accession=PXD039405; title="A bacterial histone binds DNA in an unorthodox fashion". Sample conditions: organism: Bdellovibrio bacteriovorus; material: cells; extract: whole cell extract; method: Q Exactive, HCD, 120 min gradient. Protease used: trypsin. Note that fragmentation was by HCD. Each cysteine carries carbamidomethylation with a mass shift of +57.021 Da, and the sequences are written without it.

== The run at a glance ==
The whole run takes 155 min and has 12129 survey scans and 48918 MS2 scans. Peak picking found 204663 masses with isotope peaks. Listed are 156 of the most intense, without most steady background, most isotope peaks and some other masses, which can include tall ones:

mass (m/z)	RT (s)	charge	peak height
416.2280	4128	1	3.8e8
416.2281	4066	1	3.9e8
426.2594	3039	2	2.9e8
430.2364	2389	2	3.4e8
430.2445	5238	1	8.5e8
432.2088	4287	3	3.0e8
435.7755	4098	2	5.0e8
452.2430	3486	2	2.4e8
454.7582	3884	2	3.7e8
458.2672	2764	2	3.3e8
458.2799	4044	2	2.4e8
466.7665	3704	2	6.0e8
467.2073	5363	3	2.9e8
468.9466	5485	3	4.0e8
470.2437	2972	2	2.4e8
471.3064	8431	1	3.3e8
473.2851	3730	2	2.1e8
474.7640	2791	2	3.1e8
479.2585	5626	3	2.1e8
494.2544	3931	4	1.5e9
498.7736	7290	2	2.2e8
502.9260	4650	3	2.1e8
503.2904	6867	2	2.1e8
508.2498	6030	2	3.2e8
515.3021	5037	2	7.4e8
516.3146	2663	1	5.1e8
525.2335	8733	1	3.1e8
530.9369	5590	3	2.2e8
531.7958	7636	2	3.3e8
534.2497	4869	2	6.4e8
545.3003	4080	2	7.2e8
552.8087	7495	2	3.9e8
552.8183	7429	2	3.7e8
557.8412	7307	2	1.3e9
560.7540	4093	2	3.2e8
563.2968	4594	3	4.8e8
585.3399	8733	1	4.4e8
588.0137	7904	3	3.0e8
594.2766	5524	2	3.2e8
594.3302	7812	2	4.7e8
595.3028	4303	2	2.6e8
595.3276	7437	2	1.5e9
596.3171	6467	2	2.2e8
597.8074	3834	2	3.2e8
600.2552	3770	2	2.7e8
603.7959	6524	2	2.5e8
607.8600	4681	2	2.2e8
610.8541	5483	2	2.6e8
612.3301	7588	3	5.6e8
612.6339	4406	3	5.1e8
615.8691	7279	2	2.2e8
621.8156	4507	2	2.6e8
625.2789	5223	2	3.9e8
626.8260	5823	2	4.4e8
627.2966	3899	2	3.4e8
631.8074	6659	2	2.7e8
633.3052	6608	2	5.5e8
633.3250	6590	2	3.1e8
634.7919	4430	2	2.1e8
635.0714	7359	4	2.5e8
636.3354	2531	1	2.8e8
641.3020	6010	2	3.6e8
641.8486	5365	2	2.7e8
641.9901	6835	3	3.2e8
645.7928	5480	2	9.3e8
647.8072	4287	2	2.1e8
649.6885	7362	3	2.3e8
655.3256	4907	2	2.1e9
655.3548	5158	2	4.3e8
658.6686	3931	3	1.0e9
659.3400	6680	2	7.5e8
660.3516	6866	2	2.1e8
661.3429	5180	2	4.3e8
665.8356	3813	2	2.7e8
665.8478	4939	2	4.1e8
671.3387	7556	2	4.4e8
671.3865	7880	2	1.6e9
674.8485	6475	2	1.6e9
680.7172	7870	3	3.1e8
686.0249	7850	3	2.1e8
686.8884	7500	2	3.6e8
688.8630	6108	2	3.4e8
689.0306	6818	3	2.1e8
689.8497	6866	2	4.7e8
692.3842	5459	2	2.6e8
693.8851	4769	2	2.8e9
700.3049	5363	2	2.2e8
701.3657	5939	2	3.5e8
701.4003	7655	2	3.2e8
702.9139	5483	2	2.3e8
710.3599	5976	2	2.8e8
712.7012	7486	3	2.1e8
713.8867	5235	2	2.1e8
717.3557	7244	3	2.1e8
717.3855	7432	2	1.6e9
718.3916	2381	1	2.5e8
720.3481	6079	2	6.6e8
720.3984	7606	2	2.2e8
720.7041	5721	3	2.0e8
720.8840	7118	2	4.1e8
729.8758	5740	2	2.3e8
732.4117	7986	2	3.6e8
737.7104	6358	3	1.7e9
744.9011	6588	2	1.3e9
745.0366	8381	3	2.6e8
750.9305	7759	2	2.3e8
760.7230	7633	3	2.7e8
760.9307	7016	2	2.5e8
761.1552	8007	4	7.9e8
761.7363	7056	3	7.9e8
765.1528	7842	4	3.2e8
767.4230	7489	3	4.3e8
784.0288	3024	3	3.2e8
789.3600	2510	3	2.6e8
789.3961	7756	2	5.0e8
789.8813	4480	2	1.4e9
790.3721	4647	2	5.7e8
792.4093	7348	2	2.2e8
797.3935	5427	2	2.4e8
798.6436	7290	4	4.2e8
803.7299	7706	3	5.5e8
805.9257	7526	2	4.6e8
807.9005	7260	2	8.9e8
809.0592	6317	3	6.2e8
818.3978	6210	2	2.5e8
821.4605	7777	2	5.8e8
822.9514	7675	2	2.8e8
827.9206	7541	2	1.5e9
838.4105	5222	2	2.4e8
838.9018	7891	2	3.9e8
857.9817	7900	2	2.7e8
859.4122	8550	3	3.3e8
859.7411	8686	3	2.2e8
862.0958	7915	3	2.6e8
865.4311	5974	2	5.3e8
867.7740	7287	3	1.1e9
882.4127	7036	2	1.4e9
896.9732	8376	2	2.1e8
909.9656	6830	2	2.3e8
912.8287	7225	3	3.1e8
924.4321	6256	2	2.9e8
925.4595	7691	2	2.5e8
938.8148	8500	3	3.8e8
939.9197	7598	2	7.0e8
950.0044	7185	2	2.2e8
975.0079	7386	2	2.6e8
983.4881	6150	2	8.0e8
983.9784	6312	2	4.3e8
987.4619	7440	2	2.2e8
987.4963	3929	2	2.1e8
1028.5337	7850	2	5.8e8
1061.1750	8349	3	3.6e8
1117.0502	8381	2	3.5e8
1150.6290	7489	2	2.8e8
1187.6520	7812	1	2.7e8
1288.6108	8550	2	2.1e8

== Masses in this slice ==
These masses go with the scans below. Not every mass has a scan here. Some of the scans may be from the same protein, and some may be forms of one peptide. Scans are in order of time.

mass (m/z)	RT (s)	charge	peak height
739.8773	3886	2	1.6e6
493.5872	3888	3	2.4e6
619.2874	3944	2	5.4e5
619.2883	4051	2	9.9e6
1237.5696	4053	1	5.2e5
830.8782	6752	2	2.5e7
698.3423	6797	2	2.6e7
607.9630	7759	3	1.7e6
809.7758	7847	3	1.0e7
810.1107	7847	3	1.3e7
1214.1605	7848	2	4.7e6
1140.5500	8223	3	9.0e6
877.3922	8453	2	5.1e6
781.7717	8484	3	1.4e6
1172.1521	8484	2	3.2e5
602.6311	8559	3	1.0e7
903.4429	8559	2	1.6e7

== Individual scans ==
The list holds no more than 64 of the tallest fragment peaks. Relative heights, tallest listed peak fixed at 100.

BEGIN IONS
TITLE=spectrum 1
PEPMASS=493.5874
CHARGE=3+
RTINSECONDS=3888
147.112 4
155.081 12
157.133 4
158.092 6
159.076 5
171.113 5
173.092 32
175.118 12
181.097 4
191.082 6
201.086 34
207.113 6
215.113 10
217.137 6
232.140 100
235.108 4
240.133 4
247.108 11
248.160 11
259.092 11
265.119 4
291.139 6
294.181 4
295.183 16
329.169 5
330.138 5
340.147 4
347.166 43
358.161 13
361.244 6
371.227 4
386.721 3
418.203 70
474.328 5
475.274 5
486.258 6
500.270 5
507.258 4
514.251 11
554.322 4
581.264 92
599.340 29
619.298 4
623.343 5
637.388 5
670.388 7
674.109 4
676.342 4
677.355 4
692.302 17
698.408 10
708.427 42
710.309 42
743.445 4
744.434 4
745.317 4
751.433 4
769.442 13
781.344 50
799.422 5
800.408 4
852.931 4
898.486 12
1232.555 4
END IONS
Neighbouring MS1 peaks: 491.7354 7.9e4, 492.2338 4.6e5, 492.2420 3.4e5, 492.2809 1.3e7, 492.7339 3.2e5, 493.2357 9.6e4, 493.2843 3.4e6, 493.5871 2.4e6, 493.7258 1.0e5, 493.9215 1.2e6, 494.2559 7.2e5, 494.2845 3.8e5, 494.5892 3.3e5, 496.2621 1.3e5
Interpreted peaks: 175.118 (y1 +R), 232.140 (y2 +G), 347.166 (y3 +D), 418.203 (y4 +A), 581.264 (y5 +Y), 291.139 (y5 2+), 710.309 (y6 +E), 781.344 (y7 +A), 371.227 (b3 +LKE), 500.270 (b4 +E), 599.340 (b5 +V), 698.408 (b6 +V), 769.442 (b7 +A), 898.486 (b8 +E), 158.092 (y1-NH3), 215.113 (y2-NH3), 330.138 (y3-NH3), 692.302 (y6-H2O), 751.433 (b7-H2O), 171.113 (internal-VA), 173.092 (internal-AE-CO), 201.086 (internal-AE), 207.113 (internal-YA-CO), 235.108 (internal-YA), 259.092 (internal-EE), 340.147 (internal-EEV-H2O), 358.161 (internal-EEV), 486.258 (internal-KEEV)
Top hit: LKEEVVAEYADGR, very high, 99%

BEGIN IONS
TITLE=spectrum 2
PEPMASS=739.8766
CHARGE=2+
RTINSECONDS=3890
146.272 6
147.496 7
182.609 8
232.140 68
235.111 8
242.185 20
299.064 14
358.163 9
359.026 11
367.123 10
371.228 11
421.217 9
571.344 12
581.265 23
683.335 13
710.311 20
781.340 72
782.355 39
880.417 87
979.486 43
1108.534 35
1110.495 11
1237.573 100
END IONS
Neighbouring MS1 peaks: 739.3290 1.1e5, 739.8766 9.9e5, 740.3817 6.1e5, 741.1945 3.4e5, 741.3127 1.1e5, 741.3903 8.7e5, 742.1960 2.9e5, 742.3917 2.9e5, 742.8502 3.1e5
The same neutral mass as scan 1, at another charge and at about the same time. Recurring here: that scan's b3, y2, y5, y6 and y7.
Interpreted peaks: 232.140 (y2 +GR), 581.265 (y5 +YAD), 710.311 (y6 +E), 781.340 (y7 +A), 880.417 (y8 +V), 979.486 (y9 +V), 1108.534 (y10 +E), 1237.573 (y11 +E), 683.335 (y12 2+ +K), 242.185 (b2 +LK), 371.228 (b3 +E), 358.163 (internal-EEV)
Top hit: LKEEVVAEYADGR, very high, 99%

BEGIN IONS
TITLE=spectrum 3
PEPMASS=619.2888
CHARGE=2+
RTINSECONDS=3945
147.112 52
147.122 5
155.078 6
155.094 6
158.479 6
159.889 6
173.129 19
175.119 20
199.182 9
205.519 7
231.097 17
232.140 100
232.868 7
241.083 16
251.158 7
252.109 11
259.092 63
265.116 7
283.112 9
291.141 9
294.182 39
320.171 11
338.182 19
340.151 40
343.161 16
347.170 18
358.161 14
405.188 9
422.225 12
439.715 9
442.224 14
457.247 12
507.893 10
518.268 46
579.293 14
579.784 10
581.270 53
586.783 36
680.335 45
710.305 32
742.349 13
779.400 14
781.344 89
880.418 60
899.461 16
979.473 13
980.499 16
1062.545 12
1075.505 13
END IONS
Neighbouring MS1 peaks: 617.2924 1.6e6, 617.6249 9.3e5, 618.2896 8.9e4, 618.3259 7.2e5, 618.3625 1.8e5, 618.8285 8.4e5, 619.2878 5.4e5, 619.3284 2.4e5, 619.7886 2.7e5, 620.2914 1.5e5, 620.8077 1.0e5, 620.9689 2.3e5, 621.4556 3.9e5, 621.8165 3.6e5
Compared with scan 2, the neutral mass is about 241.18 Da lighter. The peaks in common include scan 2's y2, y5, y6, y7, y8 and y9.
Interpreted peaks: 175.119 (y1 +R), 232.140 (y2 +G), 347.170 (y3 +D), 581.270 (y5 +YA), 291.141 (y5 2+), 710.305 (y6 +E), 781.344 (y7 +A), 880.418 (y8 +V), 979.473 (y9 +V), 259.092 (b2 +EE), 358.161 (b3 +V), 241.083 (b2-H2O), 340.151 (b3-H2O), 231.097 (a2)
Top hit: EEVVAEYADGR, very high, 99%
Further peaks fit a co-eluting peptide: SLHNEVVYFK (2+, m/z 618.33): 147.112 (y1), 294.182 (y2), 338.182 (b3), 457.247 (y3), 680.335 (b6), 779.400 (b7)

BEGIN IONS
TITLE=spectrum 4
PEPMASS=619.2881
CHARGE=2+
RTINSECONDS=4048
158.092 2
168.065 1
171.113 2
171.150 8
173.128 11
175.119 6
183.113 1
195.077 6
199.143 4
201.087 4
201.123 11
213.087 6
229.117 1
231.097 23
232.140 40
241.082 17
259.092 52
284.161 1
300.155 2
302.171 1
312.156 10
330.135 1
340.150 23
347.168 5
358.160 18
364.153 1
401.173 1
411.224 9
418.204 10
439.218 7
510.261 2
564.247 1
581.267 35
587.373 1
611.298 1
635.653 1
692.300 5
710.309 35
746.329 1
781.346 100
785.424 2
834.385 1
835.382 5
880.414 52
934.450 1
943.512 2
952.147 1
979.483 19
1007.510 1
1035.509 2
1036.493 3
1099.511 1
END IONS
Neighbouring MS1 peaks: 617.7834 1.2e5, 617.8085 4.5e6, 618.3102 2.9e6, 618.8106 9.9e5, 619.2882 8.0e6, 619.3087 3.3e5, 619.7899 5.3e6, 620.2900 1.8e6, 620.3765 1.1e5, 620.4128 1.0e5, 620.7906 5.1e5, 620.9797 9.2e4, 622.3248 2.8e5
The same precursor as scan 3, but 2 min later. Shared peaks include that scan's y1, y2, y3, y5, y6, y7, y8 and y9.
Interpreted peaks: 175.119 (y1 +R), 232.140 (y2 +G), 347.168 (y3 +D), 418.204 (y4 +A), 581.267 (y5 +Y), 710.309 (y6 +E), 781.346 (y7 +A), 880.414 (y8 +V), 979.483 (y9 +V), 259.092 (b2 +EE), 358.160 (b3 +V), 158.092 (y1-NH3), 401.173 (y4-NH3), 692.300 (y6-H2O), 241.082 (b2-H2O), 340.150 (b3-H2O), 439.218 (b4-H2O), 231.097 (a2), 171.113 (internal-VA), 171.150 (internal-VV-CO), 199.143 (internal-VV), 201.087 (internal-AE), 201.123 (internal-EV-CO), 229.117 (internal-EV), 300.155 (internal-VAE), 364.153 (internal-AEY)
Top hit: EEVVAEYADGR, very high, 99%

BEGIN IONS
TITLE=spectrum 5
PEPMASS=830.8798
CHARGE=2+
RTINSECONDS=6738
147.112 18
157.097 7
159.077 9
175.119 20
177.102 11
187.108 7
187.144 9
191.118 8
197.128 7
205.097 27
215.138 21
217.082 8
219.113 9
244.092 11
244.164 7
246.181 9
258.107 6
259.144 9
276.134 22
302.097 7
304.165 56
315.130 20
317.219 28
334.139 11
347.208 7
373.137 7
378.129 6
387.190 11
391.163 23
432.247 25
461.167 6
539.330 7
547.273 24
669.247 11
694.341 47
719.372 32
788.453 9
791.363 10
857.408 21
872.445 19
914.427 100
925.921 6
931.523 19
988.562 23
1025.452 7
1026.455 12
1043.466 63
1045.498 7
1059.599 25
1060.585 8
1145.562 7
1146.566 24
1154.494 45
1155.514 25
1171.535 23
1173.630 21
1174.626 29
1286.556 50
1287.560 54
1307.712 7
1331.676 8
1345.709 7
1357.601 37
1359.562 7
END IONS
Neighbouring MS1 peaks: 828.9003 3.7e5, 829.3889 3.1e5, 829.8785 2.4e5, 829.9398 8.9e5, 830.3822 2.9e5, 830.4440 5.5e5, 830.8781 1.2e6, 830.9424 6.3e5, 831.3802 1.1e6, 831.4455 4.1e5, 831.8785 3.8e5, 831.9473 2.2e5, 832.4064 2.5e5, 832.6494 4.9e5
Interpreted peaks: 147.112 (y1 +K), 246.181 (y2 +V), 317.219 (y3 +A), 432.247 (y4 +D), 547.273 (y5 +D), 694.341 (y6 +F), 857.408 (y7 +Y), 914.427 (y8 +G), 1043.466 (y9 +E), 1171.535 (y10 +Q), 1286.556 (y11 +D), 1357.601 (y12 +A), 157.097 (b2 +VG), 304.165 (b3 +F), 1025.452 (y9-H2O), 1026.455 (y9-NH3), 1154.494 (y10-NH3), 177.102 (internal-GF-CO), 191.118 (internal-FA-CO), 205.097 (internal-GF), 219.113 (internal-FA), 244.092 (internal-DQ), 258.107 (internal-QE), 276.134 (internal-GFA), 302.097 (internal-DDA), 315.130 (internal-ADQ), 334.139 (internal-FAD), 373.137 (internal-DQE), 378.129 (internal-FDD), 391.163 (internal-GFAD), 1287.560 (y11 iso1)
Top hit: VGFADQEGYFDDAVK, very high, 99%

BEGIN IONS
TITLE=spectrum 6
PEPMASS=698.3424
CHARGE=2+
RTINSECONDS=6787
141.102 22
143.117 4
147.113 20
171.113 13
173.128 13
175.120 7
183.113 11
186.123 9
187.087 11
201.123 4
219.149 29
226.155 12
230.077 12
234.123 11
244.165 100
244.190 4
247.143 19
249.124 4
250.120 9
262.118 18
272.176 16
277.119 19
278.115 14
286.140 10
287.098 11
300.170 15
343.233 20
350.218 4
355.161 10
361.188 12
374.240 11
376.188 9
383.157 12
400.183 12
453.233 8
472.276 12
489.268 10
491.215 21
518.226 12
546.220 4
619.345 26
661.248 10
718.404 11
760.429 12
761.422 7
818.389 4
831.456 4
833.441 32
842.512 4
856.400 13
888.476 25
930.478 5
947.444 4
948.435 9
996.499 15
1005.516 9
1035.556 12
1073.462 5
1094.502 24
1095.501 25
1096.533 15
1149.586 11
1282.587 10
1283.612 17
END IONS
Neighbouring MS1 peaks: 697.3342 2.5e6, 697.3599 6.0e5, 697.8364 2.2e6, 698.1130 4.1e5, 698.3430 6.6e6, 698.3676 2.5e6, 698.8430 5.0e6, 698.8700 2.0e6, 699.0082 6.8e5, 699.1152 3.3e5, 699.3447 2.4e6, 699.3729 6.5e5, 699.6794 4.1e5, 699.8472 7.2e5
Interpreted peaks: 147.113 (y1 +K), 244.165 (y2 +P), 343.233 (y3 +V), 472.276 (y4 +E), 619.345 (y5 +F), 833.441 (y7 +DV), 996.499 (y8 +Y), 1282.587 (y11 +GDN), 171.113 (b2 +LG), 286.140 (b3 +D), 400.183 (b4 +N), 226.155 (y2-H2O), 383.157 (b4-NH3), 546.220 (b5-NH3), 661.248 (b6-NH3), 143.117 (a2), 287.098 (internal-GDN), 376.188 (internal-VFE), 491.215 (internal-DVFE)
Top hit: LGDNYDVFEVPK, very high, 99%
Further peaks fit a co-eluting peptide: VFNFGATGIDNIK (2+, m/z 698.37): 247.143 (b2), 361.188 (b3), 374.240 (y3), 489.268 (y4), 831.456 (y8), 888.476 (y9), 1149.586 (y11)

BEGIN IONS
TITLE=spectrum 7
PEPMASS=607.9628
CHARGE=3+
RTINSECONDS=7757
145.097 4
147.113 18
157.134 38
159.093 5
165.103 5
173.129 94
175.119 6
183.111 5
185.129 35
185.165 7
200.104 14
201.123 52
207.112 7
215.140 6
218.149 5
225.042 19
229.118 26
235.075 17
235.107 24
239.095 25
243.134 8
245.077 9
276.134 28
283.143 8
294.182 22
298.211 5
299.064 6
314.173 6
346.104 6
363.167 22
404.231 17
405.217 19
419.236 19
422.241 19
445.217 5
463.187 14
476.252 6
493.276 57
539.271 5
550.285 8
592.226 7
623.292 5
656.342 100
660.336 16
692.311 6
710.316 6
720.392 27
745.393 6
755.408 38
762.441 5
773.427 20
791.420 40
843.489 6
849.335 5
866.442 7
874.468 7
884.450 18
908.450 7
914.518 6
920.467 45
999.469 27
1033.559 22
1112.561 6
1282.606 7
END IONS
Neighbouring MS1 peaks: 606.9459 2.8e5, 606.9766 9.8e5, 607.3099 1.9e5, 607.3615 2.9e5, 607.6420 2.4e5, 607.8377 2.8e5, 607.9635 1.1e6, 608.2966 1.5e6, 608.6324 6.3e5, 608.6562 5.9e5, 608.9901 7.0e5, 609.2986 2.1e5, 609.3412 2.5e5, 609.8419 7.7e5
Interpreted peaks: 147.113 (y1 +K), 294.182 (y2 +F), 422.241 (y3 +Q), 493.276 (y4 +A), 656.342 (y5 +Y), 755.408 (y6 +V), 884.450 (y7 +E), 999.469 (y8 +D), 1112.561 (y9 +I), 201.123 (b2 +SL), 476.252 (b4 +FQ), 710.316 (b6 +SM(ox)), 404.231 (y3-H2O), 405.217 (y3-NH3), 866.442 (y7-H2O), 183.111 (b2-H2O), 692.311 (b6-H2O), 173.129 (a2), 200.104 (internal-AQ), 207.112 (internal-YA-CO), 229.118 (internal-ID), 235.075 (internal-SM(ox)), 235.107 (internal-YA), 245.077 (internal-DE), 276.134 (internal-FQ), 363.167 (internal-FQS), 463.187 (internal-SM(ox)ID)
Top hit: SLFQSM(ox)IDEVYAQFK, very high, 99%

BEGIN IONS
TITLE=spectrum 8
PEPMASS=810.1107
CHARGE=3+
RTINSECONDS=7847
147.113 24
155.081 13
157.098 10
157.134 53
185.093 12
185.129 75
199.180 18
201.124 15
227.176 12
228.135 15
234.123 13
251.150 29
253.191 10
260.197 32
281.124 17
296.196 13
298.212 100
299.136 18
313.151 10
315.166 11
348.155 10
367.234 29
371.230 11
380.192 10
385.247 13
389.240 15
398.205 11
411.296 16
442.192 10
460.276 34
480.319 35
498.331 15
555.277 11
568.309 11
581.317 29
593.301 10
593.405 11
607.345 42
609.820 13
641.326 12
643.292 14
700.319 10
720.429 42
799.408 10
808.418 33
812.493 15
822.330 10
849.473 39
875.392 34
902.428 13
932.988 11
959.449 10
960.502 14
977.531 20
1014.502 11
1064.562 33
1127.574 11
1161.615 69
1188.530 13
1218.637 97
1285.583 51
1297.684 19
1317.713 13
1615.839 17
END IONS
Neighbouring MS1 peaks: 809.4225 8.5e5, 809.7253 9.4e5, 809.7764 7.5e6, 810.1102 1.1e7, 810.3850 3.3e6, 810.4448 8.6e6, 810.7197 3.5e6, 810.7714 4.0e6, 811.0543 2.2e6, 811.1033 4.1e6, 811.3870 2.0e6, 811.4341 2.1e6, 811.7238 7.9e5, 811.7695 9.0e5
Interpreted peaks: 147.113 (y1 +K), 260.197 (y2 +I), 389.240 (y3 +E), 460.276 (y4 +A), 607.345 (y5 +F), 720.429 (y6 +L), 849.473 (y7 +E), 977.531 (y8 +Q), 1064.562 (y9 +S), 1161.615 (y10 +P), 581.317 (y10 2+), 1218.637 (y11 +G), 609.820 (y11 2+), 1317.713 (y12 +V), 1615.839 (y16), 808.418 (y16 2+), 185.129 (b2 +AI), 298.212 (b3 +L), 411.296 (b4 +I), 498.331 (b5 +S), 812.493 (b8 +INS), 371.230 (y3-H2O), 960.502 (y8-NH3), 799.408 (y16-H2O 2+), 480.319 (b5-H2O), 593.405 (b6-H2O), 157.134 (a2), 155.081 (internal-PG), 157.098 (internal-VG), 185.093 (internal-SP), 199.180 (internal-IL-CO), 201.124 (internal-IS), 227.176 (internal-IL), 228.135 (internal-IN), 281.124 (internal-NSP-H2O), 299.136 (internal-NSP), 313.151 (internal-PSQ), 315.166 (internal-SIN), 348.155 (internal-FAE), 398.205 (internal-PGGSV), 442.192 (internal-PSQE), 555.277 (internal-PSQEL)
Top hit: AILISINSPGGSVGPSQELFAEIK selected as M+1, high, 95%

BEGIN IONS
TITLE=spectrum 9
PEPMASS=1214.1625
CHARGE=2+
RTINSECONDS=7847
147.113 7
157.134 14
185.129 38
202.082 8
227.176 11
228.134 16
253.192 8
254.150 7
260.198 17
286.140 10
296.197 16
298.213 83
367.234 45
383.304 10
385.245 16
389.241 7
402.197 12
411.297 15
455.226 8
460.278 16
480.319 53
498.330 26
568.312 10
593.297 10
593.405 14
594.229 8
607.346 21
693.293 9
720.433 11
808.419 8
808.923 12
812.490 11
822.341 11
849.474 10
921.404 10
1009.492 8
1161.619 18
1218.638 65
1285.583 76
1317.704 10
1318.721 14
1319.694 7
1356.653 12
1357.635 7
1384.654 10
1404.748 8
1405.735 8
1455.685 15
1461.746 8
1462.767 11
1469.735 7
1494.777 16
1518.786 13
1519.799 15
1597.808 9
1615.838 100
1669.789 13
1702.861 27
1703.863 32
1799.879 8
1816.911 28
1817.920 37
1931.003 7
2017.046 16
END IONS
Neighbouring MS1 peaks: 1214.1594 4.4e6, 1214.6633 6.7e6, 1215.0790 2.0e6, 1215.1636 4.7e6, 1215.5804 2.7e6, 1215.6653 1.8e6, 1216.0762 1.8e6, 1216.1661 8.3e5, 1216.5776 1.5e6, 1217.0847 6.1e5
Interpreted peaks: 147.113 (y1 +K), 260.198 (y2 +I), 389.241 (y3 +E), 460.278 (y4 +A), 607.346 (y5 +F), 720.433 (y6 +L), 849.474 (y7 +E), 1161.619 (y10 +PSQ), 1218.638 (y11 +G), 1317.704 (y12 +V), 1404.748 (y13 +S), 1518.786 (y15 +GG), 1615.838 (y16 +P), 808.419 (y16 2+), 1702.861 (y17 +S), 1816.911 (y18 +N), 185.129 (b2 +AI), 298.213 (b3 +L), 411.297 (b4 +I), 498.330 (b5 +S), 812.490 (b8 +INS), 1799.879 (y18-NH3), 480.319 (b5-H2O), 593.405 (b6-H2O), 157.134 (a2), 383.304 (a4), 202.082 (internal-NS), 227.176 (internal-IL), 254.150 (internal-VGP), 402.197 (internal-SINS), 455.226 (internal-PGGSVG), 808.923 (y16 2+ iso1), 1519.799 (y15 iso1), 1703.863 (y17 iso1), 1817.920 (y18 iso1)
Top hit: AILISINSPGGSVGPSQELFAEIK, very high, 98%
Further peaks fit a co-eluting peptide: VQMGSSGIDVAVPSDYMVEVMSK (2+, m/z 1215.07): 228.134 (b2), 593.297 (y5), 1285.583 (y11), 1384.654 (y12), 1455.685 (y13), 1669.789 (y15)

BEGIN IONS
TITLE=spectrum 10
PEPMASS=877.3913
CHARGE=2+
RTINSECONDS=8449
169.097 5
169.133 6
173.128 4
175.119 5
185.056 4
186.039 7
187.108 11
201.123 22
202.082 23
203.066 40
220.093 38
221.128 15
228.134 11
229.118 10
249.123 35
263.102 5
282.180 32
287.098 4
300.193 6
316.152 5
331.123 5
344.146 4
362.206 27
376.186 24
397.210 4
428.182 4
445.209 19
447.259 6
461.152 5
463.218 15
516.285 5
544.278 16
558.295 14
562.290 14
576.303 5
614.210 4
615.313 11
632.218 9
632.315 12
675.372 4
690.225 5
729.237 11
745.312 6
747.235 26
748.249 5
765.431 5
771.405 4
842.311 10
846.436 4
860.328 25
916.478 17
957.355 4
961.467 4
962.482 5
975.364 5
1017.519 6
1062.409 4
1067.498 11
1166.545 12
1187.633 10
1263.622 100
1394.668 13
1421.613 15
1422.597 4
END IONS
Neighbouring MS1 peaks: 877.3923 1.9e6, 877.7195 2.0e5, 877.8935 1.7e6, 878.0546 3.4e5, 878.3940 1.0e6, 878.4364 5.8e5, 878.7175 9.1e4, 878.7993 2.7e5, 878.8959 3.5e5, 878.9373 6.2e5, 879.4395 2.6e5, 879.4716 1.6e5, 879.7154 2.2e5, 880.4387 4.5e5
Interpreted peaks: 220.093 (y2 +NS), 187.108 (b2 +VS), 300.193 (b3 +I), 447.259 (b4 +F), 562.290 (b5 +D), 675.372 (b6 +L), 846.436 (b9 +GGG), 961.467 (b10 +D), 1421.613 (b14), 202.082 (y2-H2O), 203.066 (y2-NH3), 316.152 (y3-NH3), 169.097 (b2-H2O), 282.180 (b3-H2O), 544.278 (b5-H2O), 771.405 (b8-H2O), 228.134 (internal-LGG), 287.098 (internal-GGGD), 331.123 (internal-GGDT), 344.146 (internal-DDL), 376.186 (internal-IFD), 461.152 (internal-DTED), 463.218 (internal-SIFD)
Top hit: VSIFDLGGGDTEDDLNS, very high, 99%

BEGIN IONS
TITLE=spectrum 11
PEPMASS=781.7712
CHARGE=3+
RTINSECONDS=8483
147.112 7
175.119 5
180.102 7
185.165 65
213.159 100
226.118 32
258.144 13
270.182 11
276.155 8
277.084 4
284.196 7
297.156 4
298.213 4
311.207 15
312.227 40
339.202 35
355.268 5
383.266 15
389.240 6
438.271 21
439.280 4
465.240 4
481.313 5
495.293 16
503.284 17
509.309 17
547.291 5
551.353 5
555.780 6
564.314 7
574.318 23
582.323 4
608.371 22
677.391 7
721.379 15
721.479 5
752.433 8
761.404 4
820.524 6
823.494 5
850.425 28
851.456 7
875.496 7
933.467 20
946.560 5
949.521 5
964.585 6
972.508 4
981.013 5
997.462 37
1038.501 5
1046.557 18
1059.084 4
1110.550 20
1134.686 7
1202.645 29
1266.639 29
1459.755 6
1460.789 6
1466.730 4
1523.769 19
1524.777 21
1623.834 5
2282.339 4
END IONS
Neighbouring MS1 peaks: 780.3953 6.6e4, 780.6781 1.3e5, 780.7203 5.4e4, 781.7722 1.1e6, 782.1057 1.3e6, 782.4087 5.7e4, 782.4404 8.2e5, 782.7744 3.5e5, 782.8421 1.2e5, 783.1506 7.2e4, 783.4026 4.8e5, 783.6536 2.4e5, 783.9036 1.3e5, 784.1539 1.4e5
Interpreted peaks: 147.112 (y1 +K), 276.155 (y2 +E), 389.240 (y3 +L), 503.284 (y4 +N), 574.318 (y5 +A), 721.379 (y6 +F), 850.425 (y7 +E), 997.462 (y8 +M(ox)), 1110.550 (y9 +I), 555.780 (y9 2+), 1266.639 (y11 +GV), 1466.730 (y13 +SI), 1523.769 (y14 +G), 981.013 (y19 2+), 213.159 (b2 +IV), 312.227 (b3 +V), 383.266 (b4 +A), 608.371 (b7 +PGA), 820.524 (b9 +LV), 964.585 (b11 +GS), 1134.686 (b13 +IG), 258.144 (y2-H2O), 933.467 (y8-CH4SO), 1202.645 (y11-CH4SO), 972.508 (y19-NH3 2+), 946.560 (b11-H2O), 185.165 (a2), 355.268 (a4), 226.118 (internal-APG), 270.182 (internal-VVA), 277.084 (internal-M(ox)E), 284.196 (internal-ALV), 297.156 (internal-APGA), 339.202 (internal-PGAL), 438.271 (internal-PGALV), 495.293 (internal-PGALVG), 1524.777 (y14 iso1)
Top hit: IVVAPGALVGSIGVIM(ox)EFANLEK, very high, 98%

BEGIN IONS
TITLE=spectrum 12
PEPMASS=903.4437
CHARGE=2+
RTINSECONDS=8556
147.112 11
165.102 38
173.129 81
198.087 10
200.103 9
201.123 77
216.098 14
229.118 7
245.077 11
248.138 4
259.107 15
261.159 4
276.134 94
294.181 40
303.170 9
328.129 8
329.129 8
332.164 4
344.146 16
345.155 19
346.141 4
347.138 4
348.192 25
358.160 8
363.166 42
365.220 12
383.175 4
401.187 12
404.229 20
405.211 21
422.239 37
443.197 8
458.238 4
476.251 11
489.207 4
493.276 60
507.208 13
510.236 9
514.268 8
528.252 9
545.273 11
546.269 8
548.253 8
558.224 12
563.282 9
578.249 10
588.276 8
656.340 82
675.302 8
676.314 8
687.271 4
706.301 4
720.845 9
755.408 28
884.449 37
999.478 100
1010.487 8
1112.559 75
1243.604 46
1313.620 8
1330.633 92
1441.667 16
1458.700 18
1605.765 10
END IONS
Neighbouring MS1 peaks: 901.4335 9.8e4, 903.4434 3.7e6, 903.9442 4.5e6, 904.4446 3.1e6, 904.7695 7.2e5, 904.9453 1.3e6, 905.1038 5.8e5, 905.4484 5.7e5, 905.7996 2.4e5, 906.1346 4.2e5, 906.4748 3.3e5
Compared with scan 7, the neutral mass is about 15.99 Da lighter. Shared peaks include that scan's y2, y3, y4, y5, y6, y7, y8 and y9.
Interpreted peaks: 147.112 (y1 +K), 294.181 (y2 +F), 422.239 (y3 +Q), 493.276 (y4 +A), 656.340 (y5 +Y), 755.408 (y6 +V), 884.449 (y7 +E), 999.478 (y8 +D), 1112.559 (y9 +I), 1243.604 (y10 +M), 1330.633 (y11 +S), 1458.700 (y12 +Q), 1605.765 (y13 +F), 201.123 (b2 +SL), 348.192 (b3 +F), 476.251 (b4 +Q), 563.282 (b5 +S), 404.229 (y3-H2O), 405.211 (y3-NH3), 1441.667 (y12-NH3), 720.845 (y12-H2O 2+), 458.238 (b4-H2O), 545.273 (b5-H2O), 676.314 (b6-H2O), 173.129 (a2), 198.087 (internal-QS-H2O), 200.103 (internal-AQ), 216.098 (internal-QS), 229.118 (internal-ID), 245.077 (internal-DE), 248.138 (internal-FQ-CO), 261.159 (internal-LF), 276.134 (internal-FQ), 329.129 (internal-QSM-H2O), 332.164 (internal-SMI), 344.146 (internal-DEV), 345.155 (internal-FQS-H2O), 347.138 (internal-QSM), 358.160 (internal-IDE), 363.166 (internal-FQS), 507.208 (internal-DEVY), 510.236 (internal-YAQF)
Top hit: SLFQSMIDEVYAQFK, very high, 99%

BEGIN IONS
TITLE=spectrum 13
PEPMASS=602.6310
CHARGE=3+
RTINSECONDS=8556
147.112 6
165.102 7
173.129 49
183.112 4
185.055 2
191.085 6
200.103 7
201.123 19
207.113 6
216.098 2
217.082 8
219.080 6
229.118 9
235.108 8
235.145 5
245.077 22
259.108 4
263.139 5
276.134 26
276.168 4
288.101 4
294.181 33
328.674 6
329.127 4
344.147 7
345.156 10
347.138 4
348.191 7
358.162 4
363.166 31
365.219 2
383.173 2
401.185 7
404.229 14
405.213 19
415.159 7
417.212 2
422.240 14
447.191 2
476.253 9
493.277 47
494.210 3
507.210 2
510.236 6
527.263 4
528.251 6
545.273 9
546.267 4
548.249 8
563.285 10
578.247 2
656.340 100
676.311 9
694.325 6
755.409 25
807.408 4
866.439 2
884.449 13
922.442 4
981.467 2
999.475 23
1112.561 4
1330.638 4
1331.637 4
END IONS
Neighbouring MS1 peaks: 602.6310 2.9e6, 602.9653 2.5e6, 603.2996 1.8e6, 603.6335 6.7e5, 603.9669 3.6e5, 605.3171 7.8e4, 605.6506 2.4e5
The same neutral mass as scan 12, in a different charge state and at about the same time. The peaks in common include scan 12's y3, y4, y5, y6, y7, y8, y9 and y11.
Interpreted peaks: 147.112 (y1 +K), 294.181 (y2 +F), 422.240 (y3 +Q), 493.277 (y4 +A), 656.340 (y5 +Y), 328.674 (y5 2+), 755.409 (y6 +V), 884.449 (y7 +E), 999.475 (y8 +D), 1112.561 (y9 +I), 1330.638 (y11 +SM), 201.123 (b2 +SL), 348.191 (b3 +F), 476.253 (b4 +Q), 563.285 (b5 +S), 694.325 (b6 +M), 807.408 (b7 +I), 922.442 (b8 +D), 404.229 (y3-H2O), 405.213 (y3-NH3), 866.439 (y7-H2O), 981.467 (y8-H2O), 183.112 (b2-H2O), 545.273 (b5-H2O), 676.311 (b6-H2O), 173.129 (a2), 191.085 (internal-SM-CO), 200.103 (internal-AQ), 207.113 (internal-YA-CO), 216.098 (internal-QS), 217.082 (internal-DE-CO), 219.080 (internal-SM), 229.118 (internal-ID), 235.108 (internal-YA), 235.145 (internal-VY-CO), 245.077 (internal-DE), 263.139 (internal-VY), 276.134 (internal-FQ), 329.127 (internal-QSM-H2O), 344.147 (internal-DEV), 345.156 (internal-FQS-H2O), 347.138 (internal-QSM), 358.162 (internal-IDE), 363.166 (internal-FQS), 447.191 (internal-SMID), 494.210 (internal-FQSM), 507.210 (internal-DEVY), 510.236 (internal-YAQF), 1331.637 (y11 iso1)
Top hit: SLFQSMIDEVYAQFK, very high, 99%

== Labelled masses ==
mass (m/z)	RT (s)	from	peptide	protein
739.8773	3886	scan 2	LKEEVVAEYADGR	sppA
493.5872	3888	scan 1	LKEEVVAEYADGR	sppA
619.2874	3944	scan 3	EEVVAEYADGR	sppA
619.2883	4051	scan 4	EEVVAEYADGR	sppA
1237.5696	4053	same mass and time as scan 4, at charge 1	EEVVAEYADGR	sppA
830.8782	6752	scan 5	VGFADQEGYFDDAVK	sppA
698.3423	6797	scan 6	LGDNYDVFEVPK	sppA
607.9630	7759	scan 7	SLFQSM(ox)IDEVYAQFK	sppA
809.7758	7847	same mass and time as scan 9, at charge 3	AILISINSPGGSVGPSQELFAEIK	sppA
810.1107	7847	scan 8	AILISINSPGGSVGPSQELFAEIK selected as M+1	sppA
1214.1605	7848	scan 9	AILISINSPGGSVGPSQELFAEIK	sppA
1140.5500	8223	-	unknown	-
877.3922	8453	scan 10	VSIFDLGGGDTEDDLNS	sppA
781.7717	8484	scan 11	IVVAPGALVGSIGVIM(ox)EFANLEK	sppA
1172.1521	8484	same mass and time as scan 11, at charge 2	IVVAPGALVGSIGVIM(ox)EFANLEK	sppA
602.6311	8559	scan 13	SLFQSMIDEVYAQFK	sppA
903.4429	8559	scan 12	SLFQSMIDEVYAQFK	sppA

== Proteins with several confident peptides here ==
- Scans 1, 2, 3, 4, 5, 6, 7, 8, 9, 10, 11, 12 and 13: 8 peptides of Signal peptide peptidase (sppA, Q6MP04). These scans cover residues 73-96, 128-150, 183-197, 206-218, 228-242, 250-261 and 264-280 of its 322 residues.